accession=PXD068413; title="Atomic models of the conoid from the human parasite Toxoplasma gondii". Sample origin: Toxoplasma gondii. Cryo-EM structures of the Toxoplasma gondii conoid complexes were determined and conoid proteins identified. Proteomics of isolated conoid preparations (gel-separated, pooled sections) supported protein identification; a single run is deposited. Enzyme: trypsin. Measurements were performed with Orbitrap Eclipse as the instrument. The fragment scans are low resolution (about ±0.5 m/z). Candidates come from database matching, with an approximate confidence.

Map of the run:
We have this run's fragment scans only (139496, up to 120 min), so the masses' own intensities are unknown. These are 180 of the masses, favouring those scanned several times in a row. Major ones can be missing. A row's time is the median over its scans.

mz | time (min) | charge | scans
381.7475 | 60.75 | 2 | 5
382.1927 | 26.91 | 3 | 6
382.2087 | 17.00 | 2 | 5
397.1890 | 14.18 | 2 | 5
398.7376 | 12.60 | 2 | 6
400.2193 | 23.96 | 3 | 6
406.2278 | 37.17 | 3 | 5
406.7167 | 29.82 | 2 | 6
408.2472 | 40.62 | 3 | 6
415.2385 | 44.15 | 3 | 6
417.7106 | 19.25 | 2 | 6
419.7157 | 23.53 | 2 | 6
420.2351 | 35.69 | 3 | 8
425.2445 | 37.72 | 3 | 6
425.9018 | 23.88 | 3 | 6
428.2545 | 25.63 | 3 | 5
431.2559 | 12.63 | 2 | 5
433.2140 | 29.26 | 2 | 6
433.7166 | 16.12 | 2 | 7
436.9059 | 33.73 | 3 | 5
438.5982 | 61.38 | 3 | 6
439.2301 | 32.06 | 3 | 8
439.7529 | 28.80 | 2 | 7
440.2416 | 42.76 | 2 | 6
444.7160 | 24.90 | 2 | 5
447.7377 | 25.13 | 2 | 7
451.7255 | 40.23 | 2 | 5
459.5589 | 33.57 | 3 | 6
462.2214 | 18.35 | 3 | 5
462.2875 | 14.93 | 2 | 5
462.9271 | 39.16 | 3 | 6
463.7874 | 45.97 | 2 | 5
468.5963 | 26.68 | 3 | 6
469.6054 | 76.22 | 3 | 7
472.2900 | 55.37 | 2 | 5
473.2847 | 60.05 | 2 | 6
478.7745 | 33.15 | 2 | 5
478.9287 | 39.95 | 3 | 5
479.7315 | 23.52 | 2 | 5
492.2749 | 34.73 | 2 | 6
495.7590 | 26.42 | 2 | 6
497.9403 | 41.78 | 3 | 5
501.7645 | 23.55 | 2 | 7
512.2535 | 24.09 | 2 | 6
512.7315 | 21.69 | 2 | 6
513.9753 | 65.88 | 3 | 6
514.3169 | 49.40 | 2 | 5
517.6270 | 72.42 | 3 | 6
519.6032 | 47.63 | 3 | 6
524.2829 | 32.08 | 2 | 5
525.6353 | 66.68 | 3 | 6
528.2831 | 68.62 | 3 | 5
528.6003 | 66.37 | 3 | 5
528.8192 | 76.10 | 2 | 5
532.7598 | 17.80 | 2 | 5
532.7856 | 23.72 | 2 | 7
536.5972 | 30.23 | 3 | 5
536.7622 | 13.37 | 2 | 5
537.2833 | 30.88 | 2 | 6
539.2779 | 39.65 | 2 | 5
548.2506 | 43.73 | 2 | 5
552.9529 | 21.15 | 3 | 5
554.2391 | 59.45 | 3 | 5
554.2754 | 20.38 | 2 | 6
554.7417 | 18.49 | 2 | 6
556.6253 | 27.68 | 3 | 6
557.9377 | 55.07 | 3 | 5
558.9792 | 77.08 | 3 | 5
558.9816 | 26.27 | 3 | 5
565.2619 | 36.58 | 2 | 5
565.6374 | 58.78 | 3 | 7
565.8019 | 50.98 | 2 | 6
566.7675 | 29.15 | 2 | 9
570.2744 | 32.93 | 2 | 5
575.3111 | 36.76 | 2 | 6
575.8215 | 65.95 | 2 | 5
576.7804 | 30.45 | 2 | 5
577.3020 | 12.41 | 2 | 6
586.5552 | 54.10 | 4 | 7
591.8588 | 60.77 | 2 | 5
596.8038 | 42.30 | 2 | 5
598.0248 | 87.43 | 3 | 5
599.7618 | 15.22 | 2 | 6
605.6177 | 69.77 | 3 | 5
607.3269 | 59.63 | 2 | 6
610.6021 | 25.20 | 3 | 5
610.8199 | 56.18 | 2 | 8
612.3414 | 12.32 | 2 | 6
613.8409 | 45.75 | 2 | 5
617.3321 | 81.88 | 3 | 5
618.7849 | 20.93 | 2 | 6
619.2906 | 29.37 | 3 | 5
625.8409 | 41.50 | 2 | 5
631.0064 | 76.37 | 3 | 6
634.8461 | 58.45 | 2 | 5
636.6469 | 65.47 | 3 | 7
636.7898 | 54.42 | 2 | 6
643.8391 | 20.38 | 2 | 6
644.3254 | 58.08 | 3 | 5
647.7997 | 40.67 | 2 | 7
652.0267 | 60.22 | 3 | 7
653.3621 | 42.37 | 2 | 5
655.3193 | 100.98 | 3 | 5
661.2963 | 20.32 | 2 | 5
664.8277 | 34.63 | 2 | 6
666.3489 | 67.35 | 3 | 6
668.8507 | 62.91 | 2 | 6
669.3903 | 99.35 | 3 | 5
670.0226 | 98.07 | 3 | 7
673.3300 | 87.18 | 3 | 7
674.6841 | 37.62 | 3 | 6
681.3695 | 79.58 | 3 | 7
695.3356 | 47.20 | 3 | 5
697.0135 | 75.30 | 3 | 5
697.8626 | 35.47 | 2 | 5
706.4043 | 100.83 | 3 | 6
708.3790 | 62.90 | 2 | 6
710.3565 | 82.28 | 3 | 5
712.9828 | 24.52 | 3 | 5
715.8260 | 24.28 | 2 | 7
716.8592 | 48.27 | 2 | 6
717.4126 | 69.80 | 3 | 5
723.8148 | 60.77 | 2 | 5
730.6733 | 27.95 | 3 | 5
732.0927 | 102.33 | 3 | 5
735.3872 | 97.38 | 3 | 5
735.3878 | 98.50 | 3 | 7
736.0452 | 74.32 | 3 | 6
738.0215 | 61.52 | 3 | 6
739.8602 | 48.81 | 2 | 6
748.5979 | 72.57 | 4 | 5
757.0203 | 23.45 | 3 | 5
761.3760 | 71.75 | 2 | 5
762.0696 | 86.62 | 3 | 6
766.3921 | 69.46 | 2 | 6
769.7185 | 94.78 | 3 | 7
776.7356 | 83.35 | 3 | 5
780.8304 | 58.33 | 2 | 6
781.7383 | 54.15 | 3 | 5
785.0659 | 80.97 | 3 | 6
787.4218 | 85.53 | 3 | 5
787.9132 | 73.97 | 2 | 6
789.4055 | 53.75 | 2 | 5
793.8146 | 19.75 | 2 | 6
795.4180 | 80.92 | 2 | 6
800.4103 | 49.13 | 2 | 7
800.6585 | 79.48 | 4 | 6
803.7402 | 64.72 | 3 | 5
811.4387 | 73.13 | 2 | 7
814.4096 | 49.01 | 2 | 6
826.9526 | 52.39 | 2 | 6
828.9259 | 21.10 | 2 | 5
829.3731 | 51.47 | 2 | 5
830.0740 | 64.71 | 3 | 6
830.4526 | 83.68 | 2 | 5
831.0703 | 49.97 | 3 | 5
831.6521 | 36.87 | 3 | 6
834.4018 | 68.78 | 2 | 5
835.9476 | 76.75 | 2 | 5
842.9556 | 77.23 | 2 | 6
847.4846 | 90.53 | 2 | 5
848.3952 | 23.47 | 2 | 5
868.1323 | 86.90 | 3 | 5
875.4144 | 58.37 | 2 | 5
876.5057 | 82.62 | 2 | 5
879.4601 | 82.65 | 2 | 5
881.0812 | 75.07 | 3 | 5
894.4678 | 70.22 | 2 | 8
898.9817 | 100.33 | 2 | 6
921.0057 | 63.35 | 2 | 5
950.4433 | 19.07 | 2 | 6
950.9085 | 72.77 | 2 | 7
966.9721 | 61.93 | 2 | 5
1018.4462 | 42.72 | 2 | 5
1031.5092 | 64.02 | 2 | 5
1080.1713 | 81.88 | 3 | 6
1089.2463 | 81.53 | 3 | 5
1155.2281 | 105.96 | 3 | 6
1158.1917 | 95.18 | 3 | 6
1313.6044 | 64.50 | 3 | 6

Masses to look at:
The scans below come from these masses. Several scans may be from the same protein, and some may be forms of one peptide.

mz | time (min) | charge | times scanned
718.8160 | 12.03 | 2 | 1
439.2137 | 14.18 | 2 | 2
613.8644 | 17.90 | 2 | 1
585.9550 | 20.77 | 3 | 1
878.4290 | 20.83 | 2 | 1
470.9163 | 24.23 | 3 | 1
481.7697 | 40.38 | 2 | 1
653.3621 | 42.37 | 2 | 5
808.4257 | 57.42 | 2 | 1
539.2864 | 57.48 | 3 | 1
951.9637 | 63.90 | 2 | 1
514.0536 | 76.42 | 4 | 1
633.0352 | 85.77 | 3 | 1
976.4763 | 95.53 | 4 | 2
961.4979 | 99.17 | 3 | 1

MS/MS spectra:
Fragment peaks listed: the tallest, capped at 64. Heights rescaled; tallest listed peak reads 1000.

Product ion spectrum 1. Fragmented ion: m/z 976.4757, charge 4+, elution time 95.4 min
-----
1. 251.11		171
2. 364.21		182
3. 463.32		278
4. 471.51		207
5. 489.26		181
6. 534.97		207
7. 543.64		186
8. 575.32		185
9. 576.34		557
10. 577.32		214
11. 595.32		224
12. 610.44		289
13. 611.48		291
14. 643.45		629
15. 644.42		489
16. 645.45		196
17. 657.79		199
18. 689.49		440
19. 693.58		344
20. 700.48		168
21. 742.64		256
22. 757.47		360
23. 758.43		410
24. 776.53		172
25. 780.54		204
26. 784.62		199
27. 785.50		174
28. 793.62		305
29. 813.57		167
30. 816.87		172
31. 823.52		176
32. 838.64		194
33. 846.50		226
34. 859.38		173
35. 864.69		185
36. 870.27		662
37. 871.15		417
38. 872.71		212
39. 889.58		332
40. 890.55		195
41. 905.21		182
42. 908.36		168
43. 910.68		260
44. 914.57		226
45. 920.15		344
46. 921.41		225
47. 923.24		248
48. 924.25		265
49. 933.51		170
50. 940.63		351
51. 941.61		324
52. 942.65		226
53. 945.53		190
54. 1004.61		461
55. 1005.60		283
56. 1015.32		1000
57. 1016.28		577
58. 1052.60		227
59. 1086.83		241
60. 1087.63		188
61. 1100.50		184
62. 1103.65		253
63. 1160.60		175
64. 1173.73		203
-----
Assignments: none
Interpretation: no reliable match

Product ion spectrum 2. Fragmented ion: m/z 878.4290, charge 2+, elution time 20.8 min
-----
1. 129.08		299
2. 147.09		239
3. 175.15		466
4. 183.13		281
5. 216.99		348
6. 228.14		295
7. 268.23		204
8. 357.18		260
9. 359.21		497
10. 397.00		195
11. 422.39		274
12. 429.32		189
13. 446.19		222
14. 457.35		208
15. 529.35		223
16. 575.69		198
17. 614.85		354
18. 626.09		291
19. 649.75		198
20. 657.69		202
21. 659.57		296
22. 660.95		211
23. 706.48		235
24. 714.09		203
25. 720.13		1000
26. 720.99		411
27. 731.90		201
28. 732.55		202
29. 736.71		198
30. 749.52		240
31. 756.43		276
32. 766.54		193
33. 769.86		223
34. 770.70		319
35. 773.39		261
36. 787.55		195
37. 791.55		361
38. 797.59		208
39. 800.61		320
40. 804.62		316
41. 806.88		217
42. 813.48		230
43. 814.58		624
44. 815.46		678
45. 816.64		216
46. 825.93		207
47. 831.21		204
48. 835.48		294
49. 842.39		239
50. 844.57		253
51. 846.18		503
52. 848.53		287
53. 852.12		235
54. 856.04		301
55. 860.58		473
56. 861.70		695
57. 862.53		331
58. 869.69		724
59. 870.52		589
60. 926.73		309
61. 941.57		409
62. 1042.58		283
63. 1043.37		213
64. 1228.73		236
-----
Assignments: 175.15 -> y1, 216.99 -> b2, 614.85 -> y12^2, 720.13 -> y14^2, 756.43 -> y7, 770.70 -> y15^2, 791.55 -> b16^2, 815.46 -> b8, 816.64 -> b8 iso1, 869.69 -> prec-H2O^2, 941.57 -> y9, 1042.58 -> y10, 1228.73 -> y12
Interpretation: TDTPLGETGKNESGPPR
Chance of being right: 0.90
Protein: Non-specific serine/threonine protein kinase (TGME49_313900, S8GBZ5)

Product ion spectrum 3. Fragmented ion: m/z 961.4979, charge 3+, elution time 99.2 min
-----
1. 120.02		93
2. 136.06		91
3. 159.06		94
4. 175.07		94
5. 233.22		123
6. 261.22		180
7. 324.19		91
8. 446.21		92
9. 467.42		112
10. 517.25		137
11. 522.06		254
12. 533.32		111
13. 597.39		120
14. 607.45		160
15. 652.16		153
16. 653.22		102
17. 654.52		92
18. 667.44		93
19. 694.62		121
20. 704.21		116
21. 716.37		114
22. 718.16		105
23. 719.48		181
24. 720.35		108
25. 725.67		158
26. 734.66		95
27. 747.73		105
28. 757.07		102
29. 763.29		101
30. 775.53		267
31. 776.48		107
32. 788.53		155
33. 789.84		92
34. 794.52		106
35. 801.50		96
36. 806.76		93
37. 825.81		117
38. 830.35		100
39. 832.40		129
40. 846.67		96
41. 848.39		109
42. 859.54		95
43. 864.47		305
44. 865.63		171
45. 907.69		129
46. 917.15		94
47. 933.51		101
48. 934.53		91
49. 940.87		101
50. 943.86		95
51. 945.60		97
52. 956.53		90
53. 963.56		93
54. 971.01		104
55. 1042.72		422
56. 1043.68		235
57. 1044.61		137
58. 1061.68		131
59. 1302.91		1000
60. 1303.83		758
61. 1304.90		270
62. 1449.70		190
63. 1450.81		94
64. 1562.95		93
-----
Assignments: 136.06 -> Y immonium, 159.06 -> a2, 522.06 -> y10^2, 533.32 -> y5, 607.45 -> b6, 652.16 -> y12^2, 694.62 -> b7, 719.48 -> y7, 720.35 -> y7 iso1, 725.67 -> b15-H2O^2, 734.66 -> b15^2, 775.53 -> b8-H2O, 776.48 -> b8-H2O iso1, 832.40 -> y8, 864.47 -> b9, 865.63 -> b9 iso1, 933.51 -> b10-H2O, 945.60 -> y9, 1042.72 -> y10, 1043.68 -> y10 iso1, 1061.68 -> b11-H2O, 1302.91 -> y12, 1303.83 -> y12 iso1, 1449.70 -> b15-H2O, 1450.81 -> b15-H2O iso1
Interpretation: DAVHALSVASQDDASLPYPLLSVGESLK
Chance of being right: 0.90
Protein: Nop14-like family protein (TGME49_313130, A0A125YJC1)

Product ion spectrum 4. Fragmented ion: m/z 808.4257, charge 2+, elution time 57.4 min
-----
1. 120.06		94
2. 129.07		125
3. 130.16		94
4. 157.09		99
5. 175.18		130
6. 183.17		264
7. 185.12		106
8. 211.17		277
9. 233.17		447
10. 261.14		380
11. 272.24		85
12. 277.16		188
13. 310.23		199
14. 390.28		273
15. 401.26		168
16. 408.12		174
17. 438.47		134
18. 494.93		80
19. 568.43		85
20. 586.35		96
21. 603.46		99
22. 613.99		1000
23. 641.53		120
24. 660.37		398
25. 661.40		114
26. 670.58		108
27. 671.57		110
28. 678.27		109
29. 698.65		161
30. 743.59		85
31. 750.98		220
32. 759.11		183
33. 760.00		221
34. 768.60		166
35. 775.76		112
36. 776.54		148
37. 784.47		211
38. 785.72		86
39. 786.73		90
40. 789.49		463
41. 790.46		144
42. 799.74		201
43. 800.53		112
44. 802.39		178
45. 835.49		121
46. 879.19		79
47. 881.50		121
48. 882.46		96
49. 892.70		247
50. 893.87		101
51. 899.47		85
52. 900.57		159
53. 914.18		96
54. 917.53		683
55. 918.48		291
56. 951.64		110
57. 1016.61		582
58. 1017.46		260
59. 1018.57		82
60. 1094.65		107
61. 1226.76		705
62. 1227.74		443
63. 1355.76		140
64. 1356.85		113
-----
Assignments: 120.06 -> F immonium, 157.09 -> y1-H2O, 175.18 -> y1, 233.17 -> a2, 261.14 -> b2, 390.28 -> y3 or b3, 586.35 -> y6-NH3, 603.46 -> y6, 613.99 -> y12^2, 660.37 -> y7, 661.40 -> y7 iso1, 671.57 -> a6, 789.49 -> y8, 790.46 -> y8 iso1, 799.74 -> prec-H2O^2, 899.47 -> y9-H2O, 917.53 -> y9, 918.48 -> y9 iso1, 1016.61 -> y10, 1017.46 -> y10 iso1, 1226.76 -> y12, 1227.74 -> y12 iso1, 1355.76 -> y13, 1356.85 -> y13 iso1
Interpretation: IFEPIVQEGGGVSQR
Chance of being right: 0.99
Protein: Non-specific serine/threonine protein kinase (TGME49_313900, S8GBZ5)

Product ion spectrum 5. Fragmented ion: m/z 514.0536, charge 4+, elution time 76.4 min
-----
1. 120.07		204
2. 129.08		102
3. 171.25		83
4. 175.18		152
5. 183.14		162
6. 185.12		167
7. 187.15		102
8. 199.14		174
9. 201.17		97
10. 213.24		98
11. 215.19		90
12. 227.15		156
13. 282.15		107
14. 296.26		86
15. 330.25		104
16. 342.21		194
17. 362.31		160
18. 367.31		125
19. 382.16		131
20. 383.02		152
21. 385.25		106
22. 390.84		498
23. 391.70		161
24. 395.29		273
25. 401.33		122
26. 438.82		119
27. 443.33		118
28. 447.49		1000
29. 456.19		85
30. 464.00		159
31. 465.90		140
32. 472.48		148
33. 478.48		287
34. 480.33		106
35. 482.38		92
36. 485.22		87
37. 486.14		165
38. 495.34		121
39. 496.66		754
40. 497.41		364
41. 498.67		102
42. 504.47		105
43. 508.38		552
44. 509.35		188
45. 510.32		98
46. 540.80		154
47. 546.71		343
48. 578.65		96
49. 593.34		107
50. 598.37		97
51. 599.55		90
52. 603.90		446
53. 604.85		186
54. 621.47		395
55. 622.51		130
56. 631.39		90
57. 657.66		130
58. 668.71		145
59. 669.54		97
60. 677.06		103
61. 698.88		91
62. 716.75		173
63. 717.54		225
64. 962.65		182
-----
Assignments: 175.18 -> y1, 183.14 -> a2, 282.15 -> b3, 390.84 -> y7^2, 395.29 -> b4, 447.49 -> y8^2, 496.66 -> y9^2, 508.38 -> b5, 509.35 -> b5 iso1, 546.71 -> y10^2, 603.90 -> y11^2, 621.47 -> b6, 622.51 -> b6 iso1, 668.71 -> y12^2, 962.65 -> b9
Interpretation: IPALLLPEDVVIGPTGHRR
Chance of being right: 0.99
Protein: Non-specific serine/threonine protein kinase (TGME49_313900, S8GBZ5)

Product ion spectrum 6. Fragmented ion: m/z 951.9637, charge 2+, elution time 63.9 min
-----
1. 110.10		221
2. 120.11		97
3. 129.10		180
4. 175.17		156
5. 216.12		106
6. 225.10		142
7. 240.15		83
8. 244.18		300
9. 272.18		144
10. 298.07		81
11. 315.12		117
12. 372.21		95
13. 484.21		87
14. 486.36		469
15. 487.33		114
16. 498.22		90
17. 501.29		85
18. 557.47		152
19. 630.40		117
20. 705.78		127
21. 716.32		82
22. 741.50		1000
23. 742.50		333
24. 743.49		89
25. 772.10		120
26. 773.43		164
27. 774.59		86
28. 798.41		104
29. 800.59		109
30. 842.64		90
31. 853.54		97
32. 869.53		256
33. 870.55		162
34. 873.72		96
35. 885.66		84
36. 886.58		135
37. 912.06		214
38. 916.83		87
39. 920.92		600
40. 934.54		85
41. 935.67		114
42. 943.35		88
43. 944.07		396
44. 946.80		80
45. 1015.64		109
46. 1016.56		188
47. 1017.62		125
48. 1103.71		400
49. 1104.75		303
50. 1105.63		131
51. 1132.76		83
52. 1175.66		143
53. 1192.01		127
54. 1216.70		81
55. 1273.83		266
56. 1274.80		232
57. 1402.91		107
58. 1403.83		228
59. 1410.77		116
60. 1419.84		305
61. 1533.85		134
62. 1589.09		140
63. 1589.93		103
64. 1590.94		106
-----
Assignments: 120.11 -> F immonium, 175.17 -> y1, 216.12 -> a2, 244.18 -> b2, 315.12 -> b3, 372.21 -> b4, 484.21 -> b5-NH3, 486.36 -> y4, 487.33 -> y4 iso1, 501.29 -> b5, 557.47 -> y5, 630.40 -> b6, 741.50 -> y7, 742.50 -> y7 iso1, 869.53 -> y8, 870.55 -> y8 iso1, 943.35 -> prec-H2O^2, 1016.56 -> y9 or b10-H2O, 1103.71 -> y10, 1104.75 -> y10 iso1, 1216.70 -> y11, 1273.83 -> y12, 1274.80 -> y12 iso1, 1402.91 -> y13
Interpretation: NEAGEEGLSFQPSAPLTR
Chance of being right: 0.99
Protein: Nop14-like family protein (TGME49_313130, A0A125YJC1)

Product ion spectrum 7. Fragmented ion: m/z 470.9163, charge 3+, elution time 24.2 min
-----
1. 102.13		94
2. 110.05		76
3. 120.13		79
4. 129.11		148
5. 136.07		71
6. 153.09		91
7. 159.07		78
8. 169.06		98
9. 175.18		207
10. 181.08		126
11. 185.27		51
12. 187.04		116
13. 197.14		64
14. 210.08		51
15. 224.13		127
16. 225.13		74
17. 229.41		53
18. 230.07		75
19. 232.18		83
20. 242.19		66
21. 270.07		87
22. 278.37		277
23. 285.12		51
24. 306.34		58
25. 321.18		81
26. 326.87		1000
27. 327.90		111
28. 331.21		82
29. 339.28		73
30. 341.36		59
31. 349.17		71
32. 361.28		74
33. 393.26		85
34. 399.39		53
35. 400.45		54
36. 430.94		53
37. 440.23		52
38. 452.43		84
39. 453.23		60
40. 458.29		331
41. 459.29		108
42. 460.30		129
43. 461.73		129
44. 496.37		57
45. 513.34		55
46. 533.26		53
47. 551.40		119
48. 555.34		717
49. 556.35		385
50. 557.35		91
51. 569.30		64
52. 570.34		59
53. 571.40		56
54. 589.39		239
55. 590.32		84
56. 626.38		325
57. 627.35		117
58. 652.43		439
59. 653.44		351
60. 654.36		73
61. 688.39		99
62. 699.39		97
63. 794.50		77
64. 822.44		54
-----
Assignments: 129.11 -> a1, 175.18 -> y1, 232.18 -> y2, 331.21 -> y3, 341.36 -> b3, 393.26 -> y7^2, 440.23 -> b4, 460.30 -> y4, 551.40 -> b5-H2O, 569.30 -> b5, 589.39 -> y5, 626.38 -> b6, 627.35 -> b6 iso1, 688.39 -> y6, 822.44 -> b8
Interpretation: RPSVEGPVEEVGR
Chance of being right: 0.99
Protein: Non-specific serine/threonine protein kinase (TGME49_313900, S8GBZ5)

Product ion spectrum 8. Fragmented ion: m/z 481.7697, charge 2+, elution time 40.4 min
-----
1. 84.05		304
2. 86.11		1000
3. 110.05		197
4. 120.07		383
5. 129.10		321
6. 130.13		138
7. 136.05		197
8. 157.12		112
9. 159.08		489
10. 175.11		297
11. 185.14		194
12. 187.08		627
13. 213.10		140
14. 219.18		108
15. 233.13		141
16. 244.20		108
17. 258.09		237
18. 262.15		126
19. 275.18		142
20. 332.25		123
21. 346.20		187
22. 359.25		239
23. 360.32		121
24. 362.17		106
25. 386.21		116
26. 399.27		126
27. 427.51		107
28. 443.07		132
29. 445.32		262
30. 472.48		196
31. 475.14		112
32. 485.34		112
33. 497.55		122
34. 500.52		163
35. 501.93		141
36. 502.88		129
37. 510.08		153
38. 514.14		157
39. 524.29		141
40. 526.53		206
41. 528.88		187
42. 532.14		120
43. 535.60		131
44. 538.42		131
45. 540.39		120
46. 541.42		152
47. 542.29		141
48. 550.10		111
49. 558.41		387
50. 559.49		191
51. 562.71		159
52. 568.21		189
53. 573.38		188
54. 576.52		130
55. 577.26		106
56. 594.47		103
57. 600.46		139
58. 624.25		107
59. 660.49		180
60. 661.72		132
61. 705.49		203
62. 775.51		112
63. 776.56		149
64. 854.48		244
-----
Assignments: 86.11 -> L/I immonium, 120.07 -> F immonium, 129.10 -> y1-H2O, 159.08 -> a2, 187.08 -> b2, 258.09 -> b3, 275.18 -> y2, 346.20 -> y3, 445.32 -> y4, 558.41 -> y5, 559.49 -> y5 iso1, 705.49 -> y6, 776.56 -> y7
Interpretation: DAAFLVAQK
Chance of being right: 0.99
Protein: Nop14-like family protein (TGME49_313130, A0A125YJC1)

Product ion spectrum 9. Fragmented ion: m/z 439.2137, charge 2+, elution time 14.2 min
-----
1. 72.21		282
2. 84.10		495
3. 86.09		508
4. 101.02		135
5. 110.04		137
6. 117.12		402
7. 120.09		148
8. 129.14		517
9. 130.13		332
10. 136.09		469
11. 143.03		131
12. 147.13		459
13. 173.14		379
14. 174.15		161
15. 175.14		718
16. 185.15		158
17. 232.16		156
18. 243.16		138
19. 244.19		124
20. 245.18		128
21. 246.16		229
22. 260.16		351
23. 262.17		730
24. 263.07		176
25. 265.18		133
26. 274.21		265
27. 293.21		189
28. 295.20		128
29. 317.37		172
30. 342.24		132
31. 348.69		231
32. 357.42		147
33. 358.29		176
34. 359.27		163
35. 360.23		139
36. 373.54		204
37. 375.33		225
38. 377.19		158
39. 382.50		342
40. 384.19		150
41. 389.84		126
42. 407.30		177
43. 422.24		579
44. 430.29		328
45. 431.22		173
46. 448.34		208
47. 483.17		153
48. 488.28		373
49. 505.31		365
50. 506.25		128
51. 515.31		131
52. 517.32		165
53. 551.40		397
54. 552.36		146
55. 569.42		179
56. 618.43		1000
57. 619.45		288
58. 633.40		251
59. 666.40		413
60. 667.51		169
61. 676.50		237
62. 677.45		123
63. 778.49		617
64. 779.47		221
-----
Assignments: none
Interpretation: no confident match

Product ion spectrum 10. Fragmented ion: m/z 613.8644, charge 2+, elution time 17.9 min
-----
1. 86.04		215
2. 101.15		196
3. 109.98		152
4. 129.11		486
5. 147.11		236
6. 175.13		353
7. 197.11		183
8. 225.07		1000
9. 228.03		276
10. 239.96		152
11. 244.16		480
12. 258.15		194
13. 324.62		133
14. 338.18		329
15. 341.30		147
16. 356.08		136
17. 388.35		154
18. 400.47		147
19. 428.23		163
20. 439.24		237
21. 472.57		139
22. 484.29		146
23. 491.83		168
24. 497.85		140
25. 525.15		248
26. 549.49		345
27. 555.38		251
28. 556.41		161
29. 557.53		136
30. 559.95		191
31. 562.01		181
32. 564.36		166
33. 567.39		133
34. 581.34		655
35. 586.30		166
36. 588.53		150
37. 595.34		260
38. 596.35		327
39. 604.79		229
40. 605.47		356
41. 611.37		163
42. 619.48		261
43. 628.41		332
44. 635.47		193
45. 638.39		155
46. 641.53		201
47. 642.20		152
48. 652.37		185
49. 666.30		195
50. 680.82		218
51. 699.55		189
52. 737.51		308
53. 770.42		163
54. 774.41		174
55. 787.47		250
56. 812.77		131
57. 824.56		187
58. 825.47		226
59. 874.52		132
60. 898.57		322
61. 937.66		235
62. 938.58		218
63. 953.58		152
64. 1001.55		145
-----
Assignments: none
Interpretation: no peptide assigned

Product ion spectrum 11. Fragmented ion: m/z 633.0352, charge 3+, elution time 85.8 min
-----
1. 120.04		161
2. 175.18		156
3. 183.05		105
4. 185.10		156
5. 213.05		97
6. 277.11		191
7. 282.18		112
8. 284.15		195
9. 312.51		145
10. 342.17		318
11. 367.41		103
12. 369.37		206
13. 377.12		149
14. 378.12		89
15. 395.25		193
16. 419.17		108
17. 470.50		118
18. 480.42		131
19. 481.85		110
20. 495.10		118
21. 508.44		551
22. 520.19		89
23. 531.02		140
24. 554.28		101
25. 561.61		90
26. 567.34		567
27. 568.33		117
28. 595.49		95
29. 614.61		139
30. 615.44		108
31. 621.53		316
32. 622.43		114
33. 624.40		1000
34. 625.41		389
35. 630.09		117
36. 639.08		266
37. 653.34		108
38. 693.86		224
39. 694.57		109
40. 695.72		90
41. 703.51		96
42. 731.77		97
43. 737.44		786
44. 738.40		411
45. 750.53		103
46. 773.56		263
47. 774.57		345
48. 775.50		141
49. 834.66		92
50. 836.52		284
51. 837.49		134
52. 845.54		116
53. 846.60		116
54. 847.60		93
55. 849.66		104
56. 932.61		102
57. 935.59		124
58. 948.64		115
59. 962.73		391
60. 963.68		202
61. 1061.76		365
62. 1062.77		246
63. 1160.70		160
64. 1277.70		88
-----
Relative to scan 5, the neutral mass is about 156.10 Da lighter. Shared peaks include scan 5's b3, b4, b5, b6, b9 and y1.
Assignments: 175.18 -> y1, 282.18 -> b3, 369.37 -> y3, 395.25 -> b4, 480.42 -> a5, 481.85 -> b9^2, 508.44 -> b5, 567.34 -> y5, 568.33 -> y5 iso1, 621.53 -> b6, 622.43 -> b6 iso1, 624.40 -> y6, 625.41 -> y6 iso1, 630.09 -> y12-H2O^2, 639.08 -> y12^2, 737.44 -> y7, 738.40 -> y7 iso1, 836.52 -> y8, 837.49 -> y8 iso1, 935.59 -> y9, 962.73 -> b9, 963.68 -> b9 iso1, 1061.76 -> b10, 1062.77 -> b10 iso1, 1160.70 -> b11
Interpretation: IPALLLPEDVVIGPTGHR
Chance of being right: 0.98
Protein: Non-specific serine/threonine protein kinase (TGME49_313900, S8GBZ5)

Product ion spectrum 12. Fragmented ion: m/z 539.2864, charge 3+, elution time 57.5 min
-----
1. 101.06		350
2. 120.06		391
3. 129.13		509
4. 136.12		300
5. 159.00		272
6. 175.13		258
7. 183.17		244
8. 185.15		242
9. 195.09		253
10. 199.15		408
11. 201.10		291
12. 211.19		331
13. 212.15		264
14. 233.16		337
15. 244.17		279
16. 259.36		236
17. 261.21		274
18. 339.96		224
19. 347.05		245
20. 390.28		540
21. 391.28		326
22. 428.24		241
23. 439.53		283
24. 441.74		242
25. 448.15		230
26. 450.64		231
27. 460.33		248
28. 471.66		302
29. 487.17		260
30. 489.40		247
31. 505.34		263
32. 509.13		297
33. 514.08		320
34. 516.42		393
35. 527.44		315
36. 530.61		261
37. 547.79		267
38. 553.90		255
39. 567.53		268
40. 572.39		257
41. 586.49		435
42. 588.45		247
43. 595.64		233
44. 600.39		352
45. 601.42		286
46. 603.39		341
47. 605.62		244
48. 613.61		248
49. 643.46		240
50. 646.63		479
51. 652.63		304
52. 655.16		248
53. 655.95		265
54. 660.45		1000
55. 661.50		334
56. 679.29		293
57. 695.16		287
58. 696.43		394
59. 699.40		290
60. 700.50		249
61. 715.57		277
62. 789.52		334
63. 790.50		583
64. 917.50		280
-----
The same neutral mass as scan 4, in a different charge state and at about the same time. Recurring here: scan 4's b2, y1, y6, y7, y8 and y9.
Assignments: 120.06 -> F immonium, 175.13 -> y1, 233.16 -> a2, 261.21 -> b2, 390.28 -> y3 or b3, 487.17 -> b4, 489.40 -> y4, 509.13 -> y10^2, 572.39 -> a5, 600.39 -> b5, 603.39 -> y6, 660.45 -> y7, 661.50 -> y7 iso1, 699.40 -> b6, 789.52 -> y8, 917.50 -> y9
Interpretation: IFEPIVQEGGGVSQR
Chance of being right: 0.99
Protein: Non-specific serine/threonine protein kinase (TGME49_313900, S8GBZ5)

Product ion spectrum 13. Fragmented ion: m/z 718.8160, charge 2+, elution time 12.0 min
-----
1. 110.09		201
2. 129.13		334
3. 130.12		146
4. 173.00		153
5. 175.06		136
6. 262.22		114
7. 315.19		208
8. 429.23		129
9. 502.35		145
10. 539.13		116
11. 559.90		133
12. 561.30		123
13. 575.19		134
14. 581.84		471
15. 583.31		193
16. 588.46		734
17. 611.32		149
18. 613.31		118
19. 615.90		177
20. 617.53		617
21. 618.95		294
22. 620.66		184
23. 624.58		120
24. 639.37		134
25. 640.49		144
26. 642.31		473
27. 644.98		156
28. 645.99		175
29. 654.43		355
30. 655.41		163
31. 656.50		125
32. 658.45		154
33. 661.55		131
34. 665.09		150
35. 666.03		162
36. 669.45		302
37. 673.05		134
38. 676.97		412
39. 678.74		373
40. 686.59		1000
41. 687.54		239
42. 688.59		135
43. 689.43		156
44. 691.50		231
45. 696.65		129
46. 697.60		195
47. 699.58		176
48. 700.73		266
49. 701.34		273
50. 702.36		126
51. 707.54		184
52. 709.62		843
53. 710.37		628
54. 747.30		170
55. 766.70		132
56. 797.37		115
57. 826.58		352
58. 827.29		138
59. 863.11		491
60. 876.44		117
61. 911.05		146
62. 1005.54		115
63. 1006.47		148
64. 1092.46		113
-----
Assignments: 175.06 -> y1, 262.22 -> y2, 561.30 -> y6 or b6, 709.62 -> prec-H2O^2, 747.30 -> y8 or b8, 876.44 -> y9 or b9, 1005.54 -> y10, 1092.46 -> y11
Interpretation: GSVTSEEGEQGGGSR
Chance of being right: 0.99
Protein: Non-specific serine/threonine protein kinase (TGME49_313900, S8GBZ5)

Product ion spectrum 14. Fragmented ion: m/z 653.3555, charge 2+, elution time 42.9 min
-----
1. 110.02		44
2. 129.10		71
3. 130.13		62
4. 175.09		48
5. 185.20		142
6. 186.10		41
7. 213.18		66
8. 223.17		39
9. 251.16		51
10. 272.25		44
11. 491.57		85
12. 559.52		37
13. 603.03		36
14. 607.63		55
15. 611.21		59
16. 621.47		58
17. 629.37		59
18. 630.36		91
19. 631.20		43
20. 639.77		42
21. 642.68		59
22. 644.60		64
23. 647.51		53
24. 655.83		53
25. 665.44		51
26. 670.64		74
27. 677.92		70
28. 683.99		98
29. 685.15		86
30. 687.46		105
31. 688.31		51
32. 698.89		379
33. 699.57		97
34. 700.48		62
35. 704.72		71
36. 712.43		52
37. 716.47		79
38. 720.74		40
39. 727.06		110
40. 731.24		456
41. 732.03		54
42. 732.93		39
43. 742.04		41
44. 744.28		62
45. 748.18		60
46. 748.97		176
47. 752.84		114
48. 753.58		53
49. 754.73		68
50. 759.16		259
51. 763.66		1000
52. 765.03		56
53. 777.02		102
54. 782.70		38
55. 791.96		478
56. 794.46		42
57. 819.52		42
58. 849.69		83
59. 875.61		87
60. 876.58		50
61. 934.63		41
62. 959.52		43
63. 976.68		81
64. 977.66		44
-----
Assignments: 175.09 -> y1, 213.18 -> b2-H2O, 731.24 -> y7, 875.61 -> y9, 876.58 -> y9 iso1, 976.68 -> y10, 977.66 -> y10 iso1
Interpretation: ETVTGSSLALATR
Chance of being right: 0.65
Close rivals: something unlisted (0.35)
Protein: Non-specific serine/threonine protein kinase (TGME49_313900, S8GBZ5), if the peptide is right

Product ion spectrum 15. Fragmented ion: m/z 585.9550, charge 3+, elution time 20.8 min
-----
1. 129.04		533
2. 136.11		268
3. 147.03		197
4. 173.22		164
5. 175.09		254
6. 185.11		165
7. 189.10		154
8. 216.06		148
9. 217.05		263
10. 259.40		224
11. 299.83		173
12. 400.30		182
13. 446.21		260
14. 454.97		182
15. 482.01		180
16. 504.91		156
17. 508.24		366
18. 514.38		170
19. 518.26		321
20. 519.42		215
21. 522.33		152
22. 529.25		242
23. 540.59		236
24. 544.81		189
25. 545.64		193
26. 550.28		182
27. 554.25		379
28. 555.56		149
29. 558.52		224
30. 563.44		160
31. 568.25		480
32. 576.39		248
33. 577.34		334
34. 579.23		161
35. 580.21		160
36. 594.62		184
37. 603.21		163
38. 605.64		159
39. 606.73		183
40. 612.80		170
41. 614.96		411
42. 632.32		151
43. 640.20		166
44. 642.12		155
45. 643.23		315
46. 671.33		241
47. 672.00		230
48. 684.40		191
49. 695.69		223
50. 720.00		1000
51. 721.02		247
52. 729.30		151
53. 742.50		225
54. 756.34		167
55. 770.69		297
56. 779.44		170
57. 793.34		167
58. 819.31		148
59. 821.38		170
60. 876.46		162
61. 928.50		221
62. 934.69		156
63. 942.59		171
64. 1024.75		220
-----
The same neutral mass as scan 2, in a different charge state and at about the same time. Shared peaks include scan 2's b2, y1, y7, y12^2, y14^2 and y15^2.
Assignments: 175.09 -> y1, 189.10 -> a2, 217.05 -> b2, 577.34 -> y11-H2O^2, 614.96 -> y12^2, 642.12 -> y6, 671.33 -> y13^2, 720.00 -> y14^2, 756.34 -> y7, 770.69 -> y15^2
Interpretation: TDTPLGETGKNESGPPR
Chance of being right: 0.99
Protein: Non-specific serine/threonine protein kinase (TGME49_313900, S8GBZ5)

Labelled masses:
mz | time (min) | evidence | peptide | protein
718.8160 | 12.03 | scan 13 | GSVTSEEGEQGGGSR | Non-specific serine/threonine protein kinase (S8GBZ5)
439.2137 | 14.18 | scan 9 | no label | -
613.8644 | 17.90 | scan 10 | no label | -
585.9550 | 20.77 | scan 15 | TDTPLGETGKNESGPPR | Non-specific serine/threonine protein kinase (S8GBZ5)
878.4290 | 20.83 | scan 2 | TDTPLGETGKNESGPPR | Non-specific serine/threonine protein kinase (S8GBZ5)
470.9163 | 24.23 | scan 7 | RPSVEGPVEEVGR | Non-specific serine/threonine protein kinase (S8GBZ5)
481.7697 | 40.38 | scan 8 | DAAFLVAQK | Nop14-like family protein (A0A125YJC1)
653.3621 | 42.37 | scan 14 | ETVTGSSLALATR (uncertain) | Non-specific serine/threonine protein kinase (S8GBZ5), if the peptide is right
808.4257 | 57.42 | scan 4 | IFEPIVQEGGGVSQR | Non-specific serine/threonine protein kinase (S8GBZ5)
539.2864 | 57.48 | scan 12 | IFEPIVQEGGGVSQR | Non-specific serine/threonine protein kinase (S8GBZ5)
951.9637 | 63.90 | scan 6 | NEAGEEGLSFQPSAPLTR | Nop14-like family protein (A0A125YJC1)
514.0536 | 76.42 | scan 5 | IPALLLPEDVVIGPTGHRR | Non-specific serine/threonine protein kinase (S8GBZ5)
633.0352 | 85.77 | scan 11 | IPALLLPEDVVIGPTGHR | Non-specific serine/threonine protein kinase (S8GBZ5)
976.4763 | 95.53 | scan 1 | no label | -
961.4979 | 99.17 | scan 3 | DAVHALSVASQDDASLPYPLLSVGESLK | Nop14-like family protein (A0A125YJC1)

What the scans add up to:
- Scans 2, 4, 5, 7, 11, 12, 13 and 15: 6 peptides of Non-specific serine/threonine protein kinase (TGME49_313900, S8GBZ5). These scans cover residues 2753-2767, 2841-2855, 3061-3073, 3256-3272 and 3364-3382 of its 3401 residues. Scan 14 may belong here too.
- Scans 3, 6 and 8: 3 peptides of Nop14-like family protein (TGME49_313130, A0A125YJC1). These scans cover residues 549-566, 721-748 and 1127-1135 of its 1204 residues.